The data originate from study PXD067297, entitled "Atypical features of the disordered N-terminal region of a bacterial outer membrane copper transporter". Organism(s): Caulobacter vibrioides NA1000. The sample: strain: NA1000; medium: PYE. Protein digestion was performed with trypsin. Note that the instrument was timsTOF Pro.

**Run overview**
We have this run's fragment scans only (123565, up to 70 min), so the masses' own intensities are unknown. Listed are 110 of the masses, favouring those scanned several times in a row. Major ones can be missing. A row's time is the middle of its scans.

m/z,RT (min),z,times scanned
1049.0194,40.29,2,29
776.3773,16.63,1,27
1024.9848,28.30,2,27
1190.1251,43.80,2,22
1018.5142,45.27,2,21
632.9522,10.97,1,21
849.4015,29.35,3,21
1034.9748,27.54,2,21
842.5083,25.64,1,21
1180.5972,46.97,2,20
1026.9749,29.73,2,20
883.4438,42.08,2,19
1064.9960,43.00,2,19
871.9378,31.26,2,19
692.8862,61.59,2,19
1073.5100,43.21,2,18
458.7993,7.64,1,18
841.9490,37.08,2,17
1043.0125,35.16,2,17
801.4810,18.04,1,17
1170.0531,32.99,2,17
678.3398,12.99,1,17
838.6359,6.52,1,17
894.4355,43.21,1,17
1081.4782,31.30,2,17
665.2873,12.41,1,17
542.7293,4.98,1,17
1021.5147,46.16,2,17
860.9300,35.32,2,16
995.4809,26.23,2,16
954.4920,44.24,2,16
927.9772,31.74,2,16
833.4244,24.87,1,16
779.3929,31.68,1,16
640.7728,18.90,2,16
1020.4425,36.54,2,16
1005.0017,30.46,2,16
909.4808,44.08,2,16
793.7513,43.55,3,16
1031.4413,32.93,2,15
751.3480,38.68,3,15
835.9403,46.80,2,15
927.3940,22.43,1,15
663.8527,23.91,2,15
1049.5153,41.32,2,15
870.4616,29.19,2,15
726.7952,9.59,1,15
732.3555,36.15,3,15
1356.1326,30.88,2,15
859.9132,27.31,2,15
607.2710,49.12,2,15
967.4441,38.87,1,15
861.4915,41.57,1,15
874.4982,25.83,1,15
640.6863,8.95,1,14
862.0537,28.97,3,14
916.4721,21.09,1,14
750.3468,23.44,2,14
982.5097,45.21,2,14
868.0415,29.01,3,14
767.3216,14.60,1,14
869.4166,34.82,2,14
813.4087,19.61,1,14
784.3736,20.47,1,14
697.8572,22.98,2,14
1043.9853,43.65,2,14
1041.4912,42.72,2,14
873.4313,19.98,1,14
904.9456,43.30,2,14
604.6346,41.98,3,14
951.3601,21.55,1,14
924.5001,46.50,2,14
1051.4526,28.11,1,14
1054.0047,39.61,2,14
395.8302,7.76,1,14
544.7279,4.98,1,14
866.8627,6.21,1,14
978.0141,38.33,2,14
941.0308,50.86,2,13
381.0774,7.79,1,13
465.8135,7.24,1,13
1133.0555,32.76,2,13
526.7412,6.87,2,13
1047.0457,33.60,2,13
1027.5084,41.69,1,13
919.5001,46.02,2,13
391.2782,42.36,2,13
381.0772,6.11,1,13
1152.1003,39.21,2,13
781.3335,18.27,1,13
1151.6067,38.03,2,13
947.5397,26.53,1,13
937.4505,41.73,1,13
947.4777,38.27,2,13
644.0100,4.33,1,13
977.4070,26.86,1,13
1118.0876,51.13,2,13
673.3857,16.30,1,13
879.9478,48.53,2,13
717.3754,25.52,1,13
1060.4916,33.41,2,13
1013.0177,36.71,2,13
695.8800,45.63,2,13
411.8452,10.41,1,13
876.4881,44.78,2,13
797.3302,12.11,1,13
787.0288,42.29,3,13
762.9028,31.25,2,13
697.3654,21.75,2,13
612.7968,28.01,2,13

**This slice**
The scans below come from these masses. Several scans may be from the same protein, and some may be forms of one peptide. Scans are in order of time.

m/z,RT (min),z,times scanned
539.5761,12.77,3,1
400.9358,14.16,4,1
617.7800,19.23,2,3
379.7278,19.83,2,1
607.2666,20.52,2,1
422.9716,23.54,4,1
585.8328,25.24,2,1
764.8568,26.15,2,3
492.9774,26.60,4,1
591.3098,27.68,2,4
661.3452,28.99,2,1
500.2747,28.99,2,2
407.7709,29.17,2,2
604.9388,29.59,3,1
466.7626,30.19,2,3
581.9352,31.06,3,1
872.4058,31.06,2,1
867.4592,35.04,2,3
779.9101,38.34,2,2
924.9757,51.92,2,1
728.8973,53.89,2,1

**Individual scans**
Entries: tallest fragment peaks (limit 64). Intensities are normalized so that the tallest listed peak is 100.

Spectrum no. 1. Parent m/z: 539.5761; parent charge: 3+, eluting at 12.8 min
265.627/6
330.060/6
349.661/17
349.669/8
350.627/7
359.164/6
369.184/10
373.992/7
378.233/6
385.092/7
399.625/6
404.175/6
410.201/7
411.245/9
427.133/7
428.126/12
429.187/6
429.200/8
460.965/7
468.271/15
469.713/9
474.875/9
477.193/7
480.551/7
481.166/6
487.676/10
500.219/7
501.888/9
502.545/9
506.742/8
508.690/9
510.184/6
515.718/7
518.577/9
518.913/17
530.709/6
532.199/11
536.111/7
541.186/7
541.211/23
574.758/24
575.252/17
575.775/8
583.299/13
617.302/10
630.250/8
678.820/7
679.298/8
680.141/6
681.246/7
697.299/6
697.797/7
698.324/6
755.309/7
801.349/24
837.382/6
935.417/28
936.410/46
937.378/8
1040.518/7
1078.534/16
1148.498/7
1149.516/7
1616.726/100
Proposed peptides: {"IM[Oxidation]AHPDTHDDGHVR": "likely"}
Matched peaks:
m/z 411.245: y3
m/z 468.271: y4
m/z 583.299: y5
m/z 698.324: y6
m/z 349.661: y6++
m/z 936.410: y8
m/z 1148.498: y10
m/z 574.758: y10++
m/z 501.888: y13+++
m/z 617.302: b6-CH4SO
m/z 1616.726: precursor

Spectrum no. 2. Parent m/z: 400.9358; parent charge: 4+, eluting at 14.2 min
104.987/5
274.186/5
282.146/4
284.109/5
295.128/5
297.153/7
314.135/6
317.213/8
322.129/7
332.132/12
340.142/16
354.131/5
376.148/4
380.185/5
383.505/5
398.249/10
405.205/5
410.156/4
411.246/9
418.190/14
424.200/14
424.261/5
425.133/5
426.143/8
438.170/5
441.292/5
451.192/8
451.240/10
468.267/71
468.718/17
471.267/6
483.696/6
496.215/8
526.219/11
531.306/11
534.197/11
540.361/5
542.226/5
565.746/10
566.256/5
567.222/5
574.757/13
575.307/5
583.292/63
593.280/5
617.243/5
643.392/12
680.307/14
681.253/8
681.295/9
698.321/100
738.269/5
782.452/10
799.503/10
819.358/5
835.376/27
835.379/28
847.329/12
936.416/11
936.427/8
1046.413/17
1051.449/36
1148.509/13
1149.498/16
Proposed peptides: {"IMAHPDTHDDGHVR": "confident"}
Matched peaks:
m/z 274.186: y2
m/z 411.246: y3
m/z 468.267: y4
m/z 583.292: y5
m/z 698.321: y6
m/z 835.379: y7
m/z 418.190: y7++
m/z 936.427: y8
m/z 468.718: y8++
m/z 1051.449: y9
m/z 1148.509: y10
m/z 574.757: y10++
m/z 383.505: y10+++
m/z 451.240: y4-NH3
m/z 680.307: y6-H2O
m/z 681.295: y6-NH3
m/z 565.746: y10-H2O++
m/z 314.135: internal PDT
m/z 340.142: internal MAH
m/z 451.192: internal HPDT

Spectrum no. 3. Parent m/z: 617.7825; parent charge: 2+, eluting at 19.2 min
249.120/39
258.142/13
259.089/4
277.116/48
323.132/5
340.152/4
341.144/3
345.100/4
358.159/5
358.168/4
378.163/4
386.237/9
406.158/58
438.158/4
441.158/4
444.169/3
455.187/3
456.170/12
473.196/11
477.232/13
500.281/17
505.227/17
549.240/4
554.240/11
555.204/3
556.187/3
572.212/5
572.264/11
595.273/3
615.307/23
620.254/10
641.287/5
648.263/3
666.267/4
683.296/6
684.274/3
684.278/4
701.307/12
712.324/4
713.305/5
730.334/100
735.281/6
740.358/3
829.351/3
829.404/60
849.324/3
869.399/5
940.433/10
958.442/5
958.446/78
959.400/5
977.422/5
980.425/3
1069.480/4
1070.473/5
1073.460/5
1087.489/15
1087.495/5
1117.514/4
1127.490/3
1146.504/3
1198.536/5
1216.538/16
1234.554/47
Proposed peptides: {"FEDLDVEPDR": "unlikely", "FDELDVEPDR": "unlikely"}
Matched peaks (best match):
m/z 615.307: y5
m/z 730.334: y6
m/z 958.446: y8
m/z 1087.489: y9
m/z 277.116: b2
m/z 505.227: b4
m/z 620.254: b5
m/z 712.324: y6-H2O
m/z 713.305: y6-NH3
m/z 940.433: y8-H2O
m/z 1069.480: y9-H2O
m/z 701.307: b6-H2O
m/z 249.120: a2
m/z 477.232: a4
m/z 1234.554: precursor
m/z 340.152: internal EDL-H2O
m/z 358.159: internal EDL

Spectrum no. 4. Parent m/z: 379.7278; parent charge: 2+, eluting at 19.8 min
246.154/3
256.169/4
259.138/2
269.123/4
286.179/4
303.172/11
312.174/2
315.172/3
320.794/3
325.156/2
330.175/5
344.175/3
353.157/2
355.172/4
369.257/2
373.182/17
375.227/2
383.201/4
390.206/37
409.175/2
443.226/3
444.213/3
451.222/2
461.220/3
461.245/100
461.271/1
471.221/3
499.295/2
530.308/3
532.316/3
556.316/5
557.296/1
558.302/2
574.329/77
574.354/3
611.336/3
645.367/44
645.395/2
Proposed peptides: {"LAIASGAR": "confident"}
Matched peaks:
m/z 246.154: y2
m/z 303.172: y3
m/z 390.206: y4
m/z 461.245: y5
m/z 574.329: y6
m/z 645.367: y7
m/z 373.182: y4-NH3
m/z 443.226: y5-H2O
m/z 444.213: y5-NH3
m/z 556.316: y6-H2O
m/z 557.296: y6-NH3

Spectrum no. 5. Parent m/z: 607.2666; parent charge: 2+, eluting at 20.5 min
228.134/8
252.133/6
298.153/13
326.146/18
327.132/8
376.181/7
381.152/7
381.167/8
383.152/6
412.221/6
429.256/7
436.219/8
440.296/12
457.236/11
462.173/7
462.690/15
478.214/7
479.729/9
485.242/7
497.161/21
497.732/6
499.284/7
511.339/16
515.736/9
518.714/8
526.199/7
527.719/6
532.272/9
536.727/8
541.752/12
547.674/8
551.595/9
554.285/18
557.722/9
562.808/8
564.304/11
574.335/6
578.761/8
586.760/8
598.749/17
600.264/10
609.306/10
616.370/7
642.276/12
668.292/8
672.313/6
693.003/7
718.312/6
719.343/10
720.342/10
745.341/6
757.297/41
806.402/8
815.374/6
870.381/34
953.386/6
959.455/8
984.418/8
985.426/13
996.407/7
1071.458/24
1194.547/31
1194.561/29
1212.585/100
Proposed peptides: {"AASNIDEDHLE": "confident"}
Matched peaks:
m/z 642.276: y5
m/z 757.297: y6
m/z 870.381: y7
m/z 984.418: y8
m/z 1071.458: y9
m/z 457.236: b5
m/z 953.386: b9
m/z 527.719: y9-NH3++
m/z 326.146: b4-H2O
m/z 327.132: b4-NH3
m/z 598.749: precursor-NH3++
m/z 497.161: internal DEDH

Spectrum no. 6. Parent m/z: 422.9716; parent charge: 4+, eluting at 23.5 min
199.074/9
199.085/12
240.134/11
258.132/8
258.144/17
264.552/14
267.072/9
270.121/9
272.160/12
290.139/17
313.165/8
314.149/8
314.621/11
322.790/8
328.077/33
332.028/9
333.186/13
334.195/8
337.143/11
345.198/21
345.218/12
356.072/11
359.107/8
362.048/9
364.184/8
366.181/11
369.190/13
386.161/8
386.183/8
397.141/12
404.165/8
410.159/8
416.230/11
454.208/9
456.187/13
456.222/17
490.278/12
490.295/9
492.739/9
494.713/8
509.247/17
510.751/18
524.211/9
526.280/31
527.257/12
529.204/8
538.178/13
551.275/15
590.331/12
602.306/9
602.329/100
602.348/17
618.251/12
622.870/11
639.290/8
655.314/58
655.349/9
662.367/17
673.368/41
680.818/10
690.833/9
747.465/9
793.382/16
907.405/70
Proposed peptides: {"IVVGSNVIDHEHVDR": "probable"}
Matched peaks:
m/z 526.280: y4
m/z 655.314: y5
m/z 907.405: y7
m/z 454.208: y7++
m/z 510.751: y8++
m/z 509.247: y4-NH3
m/z 551.275: y9-H2O++
m/z 680.818: y12-NH3++
m/z 366.181: internal IDH

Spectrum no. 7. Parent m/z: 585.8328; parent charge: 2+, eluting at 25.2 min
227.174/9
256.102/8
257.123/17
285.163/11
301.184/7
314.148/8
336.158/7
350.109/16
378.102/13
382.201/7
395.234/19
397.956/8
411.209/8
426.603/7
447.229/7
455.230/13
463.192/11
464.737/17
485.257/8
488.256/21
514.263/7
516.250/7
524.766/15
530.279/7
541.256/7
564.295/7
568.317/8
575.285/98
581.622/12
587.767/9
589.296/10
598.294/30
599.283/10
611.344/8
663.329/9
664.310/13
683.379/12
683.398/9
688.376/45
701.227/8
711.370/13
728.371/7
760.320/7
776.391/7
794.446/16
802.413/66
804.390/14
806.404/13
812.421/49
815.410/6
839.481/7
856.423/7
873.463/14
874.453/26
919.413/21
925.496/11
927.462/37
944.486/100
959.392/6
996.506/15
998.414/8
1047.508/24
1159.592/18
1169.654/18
Proposed peptides: {"LIAANLSGANAR": "confident"}
Matched peaks:
m/z 488.256: y5
m/z 575.285: y6
m/z 688.376: y7
m/z 802.413: y8
m/z 873.463: y9
m/z 944.486: y10
m/z 227.174: b2
m/z 683.398: b7
m/z 925.496: b10
m/z 856.423: y9-NH3
m/z 927.462: y10-NH3
m/z 794.446: b9-NH3
m/z 257.123: internal AAN

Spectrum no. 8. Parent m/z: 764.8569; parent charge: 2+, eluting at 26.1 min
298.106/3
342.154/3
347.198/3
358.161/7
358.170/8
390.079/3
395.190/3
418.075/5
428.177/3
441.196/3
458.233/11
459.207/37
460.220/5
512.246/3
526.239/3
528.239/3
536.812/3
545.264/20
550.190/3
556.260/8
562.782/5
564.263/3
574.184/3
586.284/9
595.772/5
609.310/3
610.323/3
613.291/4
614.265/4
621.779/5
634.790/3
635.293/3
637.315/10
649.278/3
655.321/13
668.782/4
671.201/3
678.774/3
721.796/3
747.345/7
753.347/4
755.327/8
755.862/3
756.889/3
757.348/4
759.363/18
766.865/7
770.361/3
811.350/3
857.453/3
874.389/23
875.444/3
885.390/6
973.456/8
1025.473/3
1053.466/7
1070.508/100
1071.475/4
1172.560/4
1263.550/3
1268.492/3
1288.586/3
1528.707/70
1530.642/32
Proposed peptides: {"ELDTPVDDVSPGER": "confident"}
Matched peaks:
m/z 458.233: y4
m/z 545.264: y5
m/z 759.363: y7
m/z 874.389: y8
m/z 973.456: y9
m/z 1070.508: y10
m/z 586.284: y11++
m/z 358.161: b3
m/z 459.207: b4
m/z 556.260: b5
m/z 655.321: b6
m/z 770.361: b7
m/z 885.390: b8
m/z 1071.475: b10
m/z 528.239: y5-NH3
m/z 634.790: y12-H2O++
m/z 635.293: y12-NH3++
m/z 441.196: b4-H2O
m/z 637.315: b6-H2O
m/z 1053.466: b10-H2O
m/z 755.862: precursor-H2O++
m/z 1528.707: precursor

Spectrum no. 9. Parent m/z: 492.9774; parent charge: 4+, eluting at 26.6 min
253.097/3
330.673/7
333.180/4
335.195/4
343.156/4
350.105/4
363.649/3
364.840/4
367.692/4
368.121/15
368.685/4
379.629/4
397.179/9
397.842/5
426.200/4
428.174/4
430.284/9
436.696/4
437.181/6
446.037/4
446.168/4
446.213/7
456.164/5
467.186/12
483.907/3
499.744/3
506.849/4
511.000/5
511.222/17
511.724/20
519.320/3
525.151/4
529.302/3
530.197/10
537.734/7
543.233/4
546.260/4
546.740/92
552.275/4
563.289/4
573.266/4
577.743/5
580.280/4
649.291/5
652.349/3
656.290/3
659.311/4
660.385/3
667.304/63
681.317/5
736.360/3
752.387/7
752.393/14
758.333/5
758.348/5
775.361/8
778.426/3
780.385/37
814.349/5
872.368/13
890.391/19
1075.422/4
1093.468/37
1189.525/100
Proposed peptides: {"SLVHDDLPAMDDDDVRR": "confident"}
Matched peaks:
m/z 430.284: y3
m/z 330.673: y5++
m/z 775.361: y6
m/z 890.391: y7
m/z 511.222: y8++
m/z 546.740: y9++
m/z 1189.525: y10
m/z 397.179: y10+++
m/z 552.275: b5
m/z 667.304: b6
m/z 780.385: b7
m/z 758.348: y6-NH3
m/z 436.696: y7-H2O++
m/z 437.181: y7-NH3++
m/z 537.734: y9-H2O++
m/z 649.291: b6-H2O
m/z 752.393: a7
m/z 368.121: internal HDD
m/z 467.186: internal VHDD
m/z 511.724: y8++ isotope

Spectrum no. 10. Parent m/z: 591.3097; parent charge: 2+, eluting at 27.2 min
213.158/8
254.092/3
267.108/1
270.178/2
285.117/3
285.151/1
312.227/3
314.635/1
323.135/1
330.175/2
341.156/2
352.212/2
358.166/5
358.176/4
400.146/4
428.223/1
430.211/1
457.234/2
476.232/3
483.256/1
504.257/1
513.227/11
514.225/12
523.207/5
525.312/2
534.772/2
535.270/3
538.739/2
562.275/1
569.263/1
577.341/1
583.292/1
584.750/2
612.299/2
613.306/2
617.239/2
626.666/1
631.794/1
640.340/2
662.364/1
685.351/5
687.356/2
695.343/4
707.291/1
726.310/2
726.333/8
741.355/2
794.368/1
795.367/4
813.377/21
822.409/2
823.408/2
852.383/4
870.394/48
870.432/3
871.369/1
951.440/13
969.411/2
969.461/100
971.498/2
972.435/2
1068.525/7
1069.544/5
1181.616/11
Proposed peptides: {"IVVGSNVIDHE": "confident"}
Matched peaks:
m/z 285.117: y2
m/z 400.146: y3
m/z 513.227: y4
m/z 612.299: y5
m/z 726.333: y6
m/z 813.377: y7
m/z 870.394: y8
m/z 969.461: y9
m/z 1068.525: y10
m/z 534.772: y10++
m/z 213.158: b2
m/z 312.227: b3
m/z 267.108: y2-H2O
m/z 795.367: y7-H2O
m/z 852.383: y8-H2O
m/z 951.440: y9-H2O
m/z 476.232: y9-H2O++
m/z 1181.616: precursor
m/z 535.270: y10++ isotope

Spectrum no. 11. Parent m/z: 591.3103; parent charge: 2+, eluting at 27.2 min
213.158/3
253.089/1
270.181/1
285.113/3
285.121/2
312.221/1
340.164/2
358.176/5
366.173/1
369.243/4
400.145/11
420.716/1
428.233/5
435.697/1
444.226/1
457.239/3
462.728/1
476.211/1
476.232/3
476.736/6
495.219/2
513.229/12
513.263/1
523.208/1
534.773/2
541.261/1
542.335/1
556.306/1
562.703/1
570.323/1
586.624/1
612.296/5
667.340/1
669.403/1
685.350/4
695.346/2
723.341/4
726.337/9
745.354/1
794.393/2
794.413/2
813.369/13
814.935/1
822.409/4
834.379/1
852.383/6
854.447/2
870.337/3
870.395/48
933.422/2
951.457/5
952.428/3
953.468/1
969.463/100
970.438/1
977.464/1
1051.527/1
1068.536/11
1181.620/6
Same precursor as scan 10 and at about the same time. Recurring here: scan 10's y4, y5, y6, y7, y8, y9, y10 and y10++.
Proposed peptides: {"IVVGSNVIDHE": "confident"}
Matched peaks:
m/z 285.121: y2
m/z 400.145: y3
m/z 513.229: y4
m/z 612.296: y5
m/z 726.337: y6
m/z 813.369: y7
m/z 870.395: y8
m/z 435.697: y8++
m/z 969.463: y9
m/z 1068.536: y10
m/z 534.773: y10++
m/z 213.158: b2
m/z 369.243: b4
m/z 570.323: b6
m/z 669.403: b7
m/z 495.219: y4-H2O
m/z 852.383: y8-H2O
m/z 951.457: y9-H2O
m/z 952.428: y9-NH3
m/z 476.232: y9-H2O++
m/z 1181.620: precursor
m/z 366.173: internal IDH

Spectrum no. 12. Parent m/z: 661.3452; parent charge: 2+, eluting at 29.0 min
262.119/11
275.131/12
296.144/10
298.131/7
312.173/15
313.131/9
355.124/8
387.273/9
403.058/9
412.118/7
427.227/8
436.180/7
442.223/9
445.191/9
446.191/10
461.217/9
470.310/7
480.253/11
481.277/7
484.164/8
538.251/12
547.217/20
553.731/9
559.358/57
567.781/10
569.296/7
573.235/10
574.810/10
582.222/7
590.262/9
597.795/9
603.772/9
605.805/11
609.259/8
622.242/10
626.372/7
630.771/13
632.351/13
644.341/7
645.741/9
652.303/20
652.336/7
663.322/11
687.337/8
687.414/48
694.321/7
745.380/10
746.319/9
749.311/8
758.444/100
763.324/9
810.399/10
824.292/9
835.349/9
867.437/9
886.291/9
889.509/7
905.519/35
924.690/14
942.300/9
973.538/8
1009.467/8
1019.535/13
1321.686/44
Proposed peptides: {"SSGANFAQATLVR": "probable"}
Matched peaks:
m/z 387.273: y3
m/z 559.358: y5
m/z 687.414: y6
m/z 758.444: y7
m/z 905.519: y8
m/z 763.324: b8
m/z 470.310: y4-H2O
m/z 547.217: b6-NH3
m/z 746.319: b8-NH3
m/z 652.336: precursor-H2O++
m/z 1321.686: precursor
m/z 461.217: internal NFAQ

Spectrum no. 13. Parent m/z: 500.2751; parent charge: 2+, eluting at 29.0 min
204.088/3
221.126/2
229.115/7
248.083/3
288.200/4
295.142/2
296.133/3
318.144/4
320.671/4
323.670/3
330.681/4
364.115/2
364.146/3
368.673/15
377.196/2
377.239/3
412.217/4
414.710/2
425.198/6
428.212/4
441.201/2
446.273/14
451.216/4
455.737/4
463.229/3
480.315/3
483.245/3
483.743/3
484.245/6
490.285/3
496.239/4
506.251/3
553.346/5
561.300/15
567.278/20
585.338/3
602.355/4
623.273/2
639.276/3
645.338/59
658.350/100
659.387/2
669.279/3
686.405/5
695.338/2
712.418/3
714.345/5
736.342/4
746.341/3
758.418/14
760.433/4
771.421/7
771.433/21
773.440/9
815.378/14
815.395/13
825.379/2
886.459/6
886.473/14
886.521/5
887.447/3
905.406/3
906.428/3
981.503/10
Proposed peptides: {"LDLPDTAVR": "confident"}
Matched peaks:
m/z 446.273: y4
m/z 561.300: y5
m/z 658.350: y6
m/z 771.433: y7
m/z 886.459: y8
m/z 229.115: b2
m/z 320.671: y6-H2O++

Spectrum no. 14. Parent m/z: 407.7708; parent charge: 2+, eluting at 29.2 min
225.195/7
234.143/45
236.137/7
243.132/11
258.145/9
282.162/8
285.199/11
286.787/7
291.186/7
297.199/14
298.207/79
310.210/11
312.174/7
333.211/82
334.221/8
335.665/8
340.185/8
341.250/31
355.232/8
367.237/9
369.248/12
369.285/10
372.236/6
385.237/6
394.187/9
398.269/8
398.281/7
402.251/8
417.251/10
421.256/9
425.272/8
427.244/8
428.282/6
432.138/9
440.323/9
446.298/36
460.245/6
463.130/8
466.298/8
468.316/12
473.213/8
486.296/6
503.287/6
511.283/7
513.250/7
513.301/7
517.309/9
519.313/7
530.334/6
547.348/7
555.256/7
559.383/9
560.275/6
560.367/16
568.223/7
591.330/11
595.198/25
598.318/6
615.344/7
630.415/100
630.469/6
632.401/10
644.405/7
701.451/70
Proposed peptides: {"LAALIVSK": "confident"}
Matched peaks:
m/z 234.143: y2
m/z 333.211: y3
m/z 446.298: y4
m/z 559.383: y5
m/z 630.415: y6
m/z 701.451: y7
m/z 369.248: b4
m/z 428.282: y4-H2O

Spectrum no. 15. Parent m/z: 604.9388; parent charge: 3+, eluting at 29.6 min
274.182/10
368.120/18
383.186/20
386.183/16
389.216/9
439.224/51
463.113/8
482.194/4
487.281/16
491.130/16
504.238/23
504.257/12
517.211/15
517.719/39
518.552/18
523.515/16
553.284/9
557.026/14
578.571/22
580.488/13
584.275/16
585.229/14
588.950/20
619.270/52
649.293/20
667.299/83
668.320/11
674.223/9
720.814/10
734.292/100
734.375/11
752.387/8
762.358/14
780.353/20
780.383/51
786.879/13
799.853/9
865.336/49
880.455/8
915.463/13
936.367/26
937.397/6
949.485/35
Relative to scan 9, the neutral mass is about 156.09 Da lighter. Shared peaks include that scan's b6 and b7. Moved by the same mass: that scan's y6 to 619.270 (y5 here), y7 to 734.292 (y6 here).
Proposed peptides: {"SLVHDDLPAMDDDDVR": "confident"}
Matched peaks:
m/z 274.182: y2
m/z 389.216: y3
m/z 504.238: y4
m/z 619.270: y5
m/z 734.292: y6
m/z 865.336: y7
m/z 936.367: y8
m/z 517.211: y9++
m/z 667.299: b6
m/z 780.383: b7
m/z 439.224: b8++
m/z 649.293: b6-H2O
m/z 752.387: a7
m/z 368.120: internal HDD

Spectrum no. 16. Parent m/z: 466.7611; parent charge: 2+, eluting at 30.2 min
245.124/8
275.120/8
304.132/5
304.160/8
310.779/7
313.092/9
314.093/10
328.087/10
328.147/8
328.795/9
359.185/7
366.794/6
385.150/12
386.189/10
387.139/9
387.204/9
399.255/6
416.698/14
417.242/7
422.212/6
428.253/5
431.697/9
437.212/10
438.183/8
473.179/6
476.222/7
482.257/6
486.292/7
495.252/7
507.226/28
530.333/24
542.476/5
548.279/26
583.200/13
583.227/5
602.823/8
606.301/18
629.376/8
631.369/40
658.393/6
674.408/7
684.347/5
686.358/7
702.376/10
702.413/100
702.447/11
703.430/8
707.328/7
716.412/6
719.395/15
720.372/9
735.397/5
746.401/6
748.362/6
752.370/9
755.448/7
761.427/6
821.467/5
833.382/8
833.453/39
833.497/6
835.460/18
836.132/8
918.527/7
Proposed peptides: {"VMATLLER": "confident"}
Matched peaks:
m/z 304.160: y2
m/z 417.242: y3
m/z 530.333: y4
m/z 631.369: y5
m/z 702.413: y6
m/z 833.453: y7
m/z 629.376: b6
m/z 304.132: internal MAT

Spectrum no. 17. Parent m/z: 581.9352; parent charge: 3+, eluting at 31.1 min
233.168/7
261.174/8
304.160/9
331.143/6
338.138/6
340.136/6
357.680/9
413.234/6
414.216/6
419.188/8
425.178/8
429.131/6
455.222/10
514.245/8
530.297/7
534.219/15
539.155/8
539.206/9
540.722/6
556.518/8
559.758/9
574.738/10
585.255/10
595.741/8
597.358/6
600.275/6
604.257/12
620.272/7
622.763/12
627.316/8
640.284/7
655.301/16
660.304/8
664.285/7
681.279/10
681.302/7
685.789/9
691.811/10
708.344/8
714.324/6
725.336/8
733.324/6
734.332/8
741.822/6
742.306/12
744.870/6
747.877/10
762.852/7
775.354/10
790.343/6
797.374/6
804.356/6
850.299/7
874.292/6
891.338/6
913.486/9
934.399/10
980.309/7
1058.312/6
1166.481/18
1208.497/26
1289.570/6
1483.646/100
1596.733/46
Proposed peptides: {"FLLYHGENDAEHIGE": "likely"}
Matched peaks:
m/z 455.222: y4
m/z 655.301: y6
m/z 604.257: y11++
m/z 685.789: y12++
m/z 1483.646: y13
m/z 1289.570: b11
m/z 1596.733: b14
m/z 595.741: y11-NH3++
m/z 733.324: y13-H2O++
m/z 790.343: y14-NH3++
m/z 233.168: a2

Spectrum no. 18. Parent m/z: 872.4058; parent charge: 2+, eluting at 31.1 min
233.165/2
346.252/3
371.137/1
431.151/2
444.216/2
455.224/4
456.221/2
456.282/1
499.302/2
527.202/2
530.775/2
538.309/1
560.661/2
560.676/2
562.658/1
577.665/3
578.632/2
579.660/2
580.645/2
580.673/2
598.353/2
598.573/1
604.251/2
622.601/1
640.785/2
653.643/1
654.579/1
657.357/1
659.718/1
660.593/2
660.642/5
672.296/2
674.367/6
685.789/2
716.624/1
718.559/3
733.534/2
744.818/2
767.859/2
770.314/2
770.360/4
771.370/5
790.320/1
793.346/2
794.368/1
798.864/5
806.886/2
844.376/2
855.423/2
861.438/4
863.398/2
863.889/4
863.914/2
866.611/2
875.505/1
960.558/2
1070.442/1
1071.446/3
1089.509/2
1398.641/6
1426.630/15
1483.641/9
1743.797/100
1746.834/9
Proposed peptides: {"FLLYHGENDAEHIGE": "confident"}
Matched peaks:
m/z 455.224: y4
m/z 1070.442: y10
m/z 604.251: y11++
m/z 685.789: y12++
m/z 1483.641: y13
m/z 674.367: b5
m/z 1089.509: b9
m/z 1426.630: b12
m/z 770.360: b13++
m/z 798.864: b14++
m/z 527.202: y10-NH3++
m/z 233.165: a2
m/z 346.252: a3
m/z 1398.641: a12
m/z 863.398: precursor-H2O++
m/z 863.889: precursor-NH3++
m/z 1743.797: precursor

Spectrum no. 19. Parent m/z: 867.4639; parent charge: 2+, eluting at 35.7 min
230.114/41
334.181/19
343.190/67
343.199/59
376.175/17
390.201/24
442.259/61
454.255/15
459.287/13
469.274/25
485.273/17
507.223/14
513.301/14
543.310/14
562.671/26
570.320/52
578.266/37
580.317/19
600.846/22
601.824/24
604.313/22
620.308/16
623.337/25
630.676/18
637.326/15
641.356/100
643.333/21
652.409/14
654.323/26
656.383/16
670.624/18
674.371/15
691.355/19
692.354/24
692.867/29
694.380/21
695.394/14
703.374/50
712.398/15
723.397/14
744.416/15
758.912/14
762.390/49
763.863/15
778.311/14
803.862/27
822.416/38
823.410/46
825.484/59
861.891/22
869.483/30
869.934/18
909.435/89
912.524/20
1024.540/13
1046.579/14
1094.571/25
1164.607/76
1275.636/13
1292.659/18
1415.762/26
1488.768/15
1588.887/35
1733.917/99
Proposed peptides: {"TQLVQAALSPAHNAIAE": "confident"}
Matched peaks:
m/z 654.323: y6
m/z 822.416: y8
m/z 909.435: y9
m/z 1164.607: y12
m/z 1292.659: y13
m/z 230.114: b2
m/z 343.199: b3
m/z 442.259: b4
m/z 570.320: b5
m/z 641.356: b6
m/z 712.398: b7
m/z 825.484: b8
m/z 912.524: b9
m/z 1275.636: y13-NH3
m/z 694.380: b7-H2O
m/z 692.867: b14-H2O++
m/z 1733.917: precursor
m/z 469.274: internal QLVQ

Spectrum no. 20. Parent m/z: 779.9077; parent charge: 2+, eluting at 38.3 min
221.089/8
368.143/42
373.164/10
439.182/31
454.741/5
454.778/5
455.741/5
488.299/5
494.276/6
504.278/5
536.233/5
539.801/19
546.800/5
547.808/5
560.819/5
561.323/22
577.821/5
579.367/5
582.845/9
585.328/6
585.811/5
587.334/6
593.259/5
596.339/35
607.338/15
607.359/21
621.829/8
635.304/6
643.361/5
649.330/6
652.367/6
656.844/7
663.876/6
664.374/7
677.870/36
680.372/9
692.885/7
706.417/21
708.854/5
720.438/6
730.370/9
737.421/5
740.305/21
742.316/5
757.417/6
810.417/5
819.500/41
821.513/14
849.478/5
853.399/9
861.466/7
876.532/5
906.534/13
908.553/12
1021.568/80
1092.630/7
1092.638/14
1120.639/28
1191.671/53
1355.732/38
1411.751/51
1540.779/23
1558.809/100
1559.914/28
Proposed peptides: {"KHDLLVISDVAYGE": "confident"}
Matched peaks:
m/z 368.143: y3
m/z 439.182: y4
m/z 740.305: y7
m/z 853.399: y8
m/z 494.276: b4
m/z 607.359: b5
m/z 706.417: b6
m/z 819.500: b7
m/z 906.534: b8
m/z 1021.568: b9
m/z 1120.639: b10
m/z 560.819: b10++
m/z 1191.671: b11
m/z 596.339: b11++
m/z 677.870: b12++
m/z 1411.751: b13
m/z 587.334: b11-H2O++
m/z 1092.638: a10
m/z 1558.809: precursor

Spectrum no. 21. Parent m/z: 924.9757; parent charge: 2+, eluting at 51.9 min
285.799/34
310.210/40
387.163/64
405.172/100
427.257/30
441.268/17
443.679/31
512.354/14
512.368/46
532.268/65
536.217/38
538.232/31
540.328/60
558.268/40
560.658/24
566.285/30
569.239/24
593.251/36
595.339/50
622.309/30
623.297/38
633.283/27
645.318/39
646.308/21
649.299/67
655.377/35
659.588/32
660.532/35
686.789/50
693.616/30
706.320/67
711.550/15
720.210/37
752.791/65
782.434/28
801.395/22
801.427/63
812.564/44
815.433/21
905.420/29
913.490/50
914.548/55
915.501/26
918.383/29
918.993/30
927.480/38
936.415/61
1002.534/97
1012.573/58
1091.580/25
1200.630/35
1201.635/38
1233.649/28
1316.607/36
Proposed peptides: {"FEQMLGMVLPSEAVAAR": "likely"}
Matched peaks:
m/z 913.490: y9
m/z 1012.573: y10
m/z 1200.630: y12
m/z 405.172: b3
m/z 536.217: b4
m/z 649.299: b5
m/z 706.320: b6
m/z 936.415: b8
m/z 387.163: b3-H2O
m/z 310.210: internal VLP
m/z 1201.635: y12 isotope

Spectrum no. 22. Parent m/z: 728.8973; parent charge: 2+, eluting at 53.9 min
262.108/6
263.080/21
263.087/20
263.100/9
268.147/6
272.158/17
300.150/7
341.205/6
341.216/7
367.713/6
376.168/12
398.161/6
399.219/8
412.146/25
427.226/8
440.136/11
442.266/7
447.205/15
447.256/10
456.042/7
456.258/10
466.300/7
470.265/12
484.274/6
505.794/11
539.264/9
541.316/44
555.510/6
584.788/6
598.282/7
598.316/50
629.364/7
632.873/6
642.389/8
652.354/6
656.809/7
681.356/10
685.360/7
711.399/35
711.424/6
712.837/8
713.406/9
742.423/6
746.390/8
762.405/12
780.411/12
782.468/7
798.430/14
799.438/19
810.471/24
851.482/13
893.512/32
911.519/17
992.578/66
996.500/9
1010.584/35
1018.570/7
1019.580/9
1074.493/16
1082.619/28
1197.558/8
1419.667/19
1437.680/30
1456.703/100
Proposed peptides: {"IVQAADIVTVALDE": "confident"}
Matched peaks:
m/z 263.087: y2
m/z 376.168: y3
m/z 447.205: y4
m/z 746.390: y7
m/z 341.216: b3
m/z 598.316: b6
m/z 711.399: b7
m/z 810.471: b8
m/z 911.519: b9
m/z 1010.584: b10
m/z 893.512: b9-H2O
m/z 992.578: b10-H2O
m/z 782.468: a8
m/z 272.158: internal TVA
m/z 399.219: internal ADIV

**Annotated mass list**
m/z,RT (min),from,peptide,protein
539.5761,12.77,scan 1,IM[Oxidation]AHPDTHDDGHVR (uncertain),"Dimethylallyltransferase/geranyltranstransferase (A0A0H3C9P5), if the peptide is right"
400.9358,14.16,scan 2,IMAHPDTHDDGHVR,Dimethylallyltransferase/geranyltranstransferase (A0A0H3C9P5)
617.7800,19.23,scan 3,FEDLDVEPDR (only a guess),-
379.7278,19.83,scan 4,LAIASGAR,Dimethylallyltransferase/geranyltranstransferase (A0A0H3C9P5)
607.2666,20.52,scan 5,AASNIDEDHLE,3-oxoacyl-ACP synthase (A0A0H3C839)
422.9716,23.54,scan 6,IVVGSNVIDHEHVDR,NTF2 superfamily protein (A0A0H3C8T1)
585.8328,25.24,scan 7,LIAANLSGANAR,Pentapeptide repeats containing protein (A0A0H3CAS8)
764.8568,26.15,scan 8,ELDTPVDDVSPGER,rpoN
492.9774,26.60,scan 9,SLVHDDLPAMDDDDVRR,Dimethylallyltransferase/geranyltranstransferase (A0A0H3C9P5)
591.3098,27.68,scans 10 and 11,IVVGSNVIDHE,NTF2 superfamily protein (A0A0H3C8T1)
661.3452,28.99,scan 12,SSGANFAQATLVR,Pentapeptide repeats containing protein (A0A0H3CAS8)
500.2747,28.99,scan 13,LDLPDTAVR,3-oxoacyl-ACP synthase (A0A0H3C839)
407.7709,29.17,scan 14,LAALIVSK,Uncharacterized protein (A0A0H3C7C6)
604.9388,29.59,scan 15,SLVHDDLPAMDDDDVR,Dimethylallyltransferase/geranyltranstransferase (A0A0H3C9P5)
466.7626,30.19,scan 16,VMATLLER,Uncharacterized protein (A0A0H3C7C6)
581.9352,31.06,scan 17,FLLYHGENDAEHIGE (uncertain),"3-oxoacyl-ACP synthase (A0A0H3C839), if the peptide is right"
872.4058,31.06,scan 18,FLLYHGENDAEHIGE,3-oxoacyl-ACP synthase (A0A0H3C839)
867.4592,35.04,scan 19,TQLVQAALSPAHNAIAE,rpoN
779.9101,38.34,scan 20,KHDLLVISDVAYGE,Aminotransferase (A0A0H3C7C8)
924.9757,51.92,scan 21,FEQMLGMVLPSEAVAAR (uncertain),"3-oxoacyl-ACP synthase (A0A0H3C839), if the peptide is right"
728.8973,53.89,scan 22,IVQAADIVTVALDE,Dimethylallyltransferase/geranyltranstransferase (A0A0H3C9P5)

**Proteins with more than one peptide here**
- Scans 2, 4, 9, 15 and 22: 5 peptides of Dimethylallyltransferase/geranyltranstransferase (CCNA_02150, A0A0H3C9P5). These scans cover residues 8-21, 81-97, 125-138 and 145-152 of its 294 residues. Scan 1 may belong here too.
- Scans 5, 13 and 18: 3 peptides of 3-oxoacyl-ACP synthase (CCNA_00907, A0A0H3C839). These scans cover residues 84-94 and 181-204 of its 242 residues. Scans 17 and 21 may belong here too.
- Scans 6, 10 and 11: 2 peptides of NTF2 superfamily protein (CCNA_02028, A0A0H3C8T1). These scans cover residues 69-83 of its 110 residues.
- Scans 7 and 12: 2 peptides of Pentapeptide repeats containing protein (CCNA_01968, A0A0H3CAS8). These scans cover residues 116-128 and 156-167 of its 289 residues.
- Scans 8 and 19: 2 peptides of RNA polymerase sigma-54 factor (rpoN, Q03408). These scans cover residues 84-97 and 145-161 of its 497 residues.
- Scans 14 and 16: 2 peptides of Uncharacterized protein (CCNA_01119, A0A0H3C7C6). These scans cover residues 59-66 and 98-105 of its 126 residues.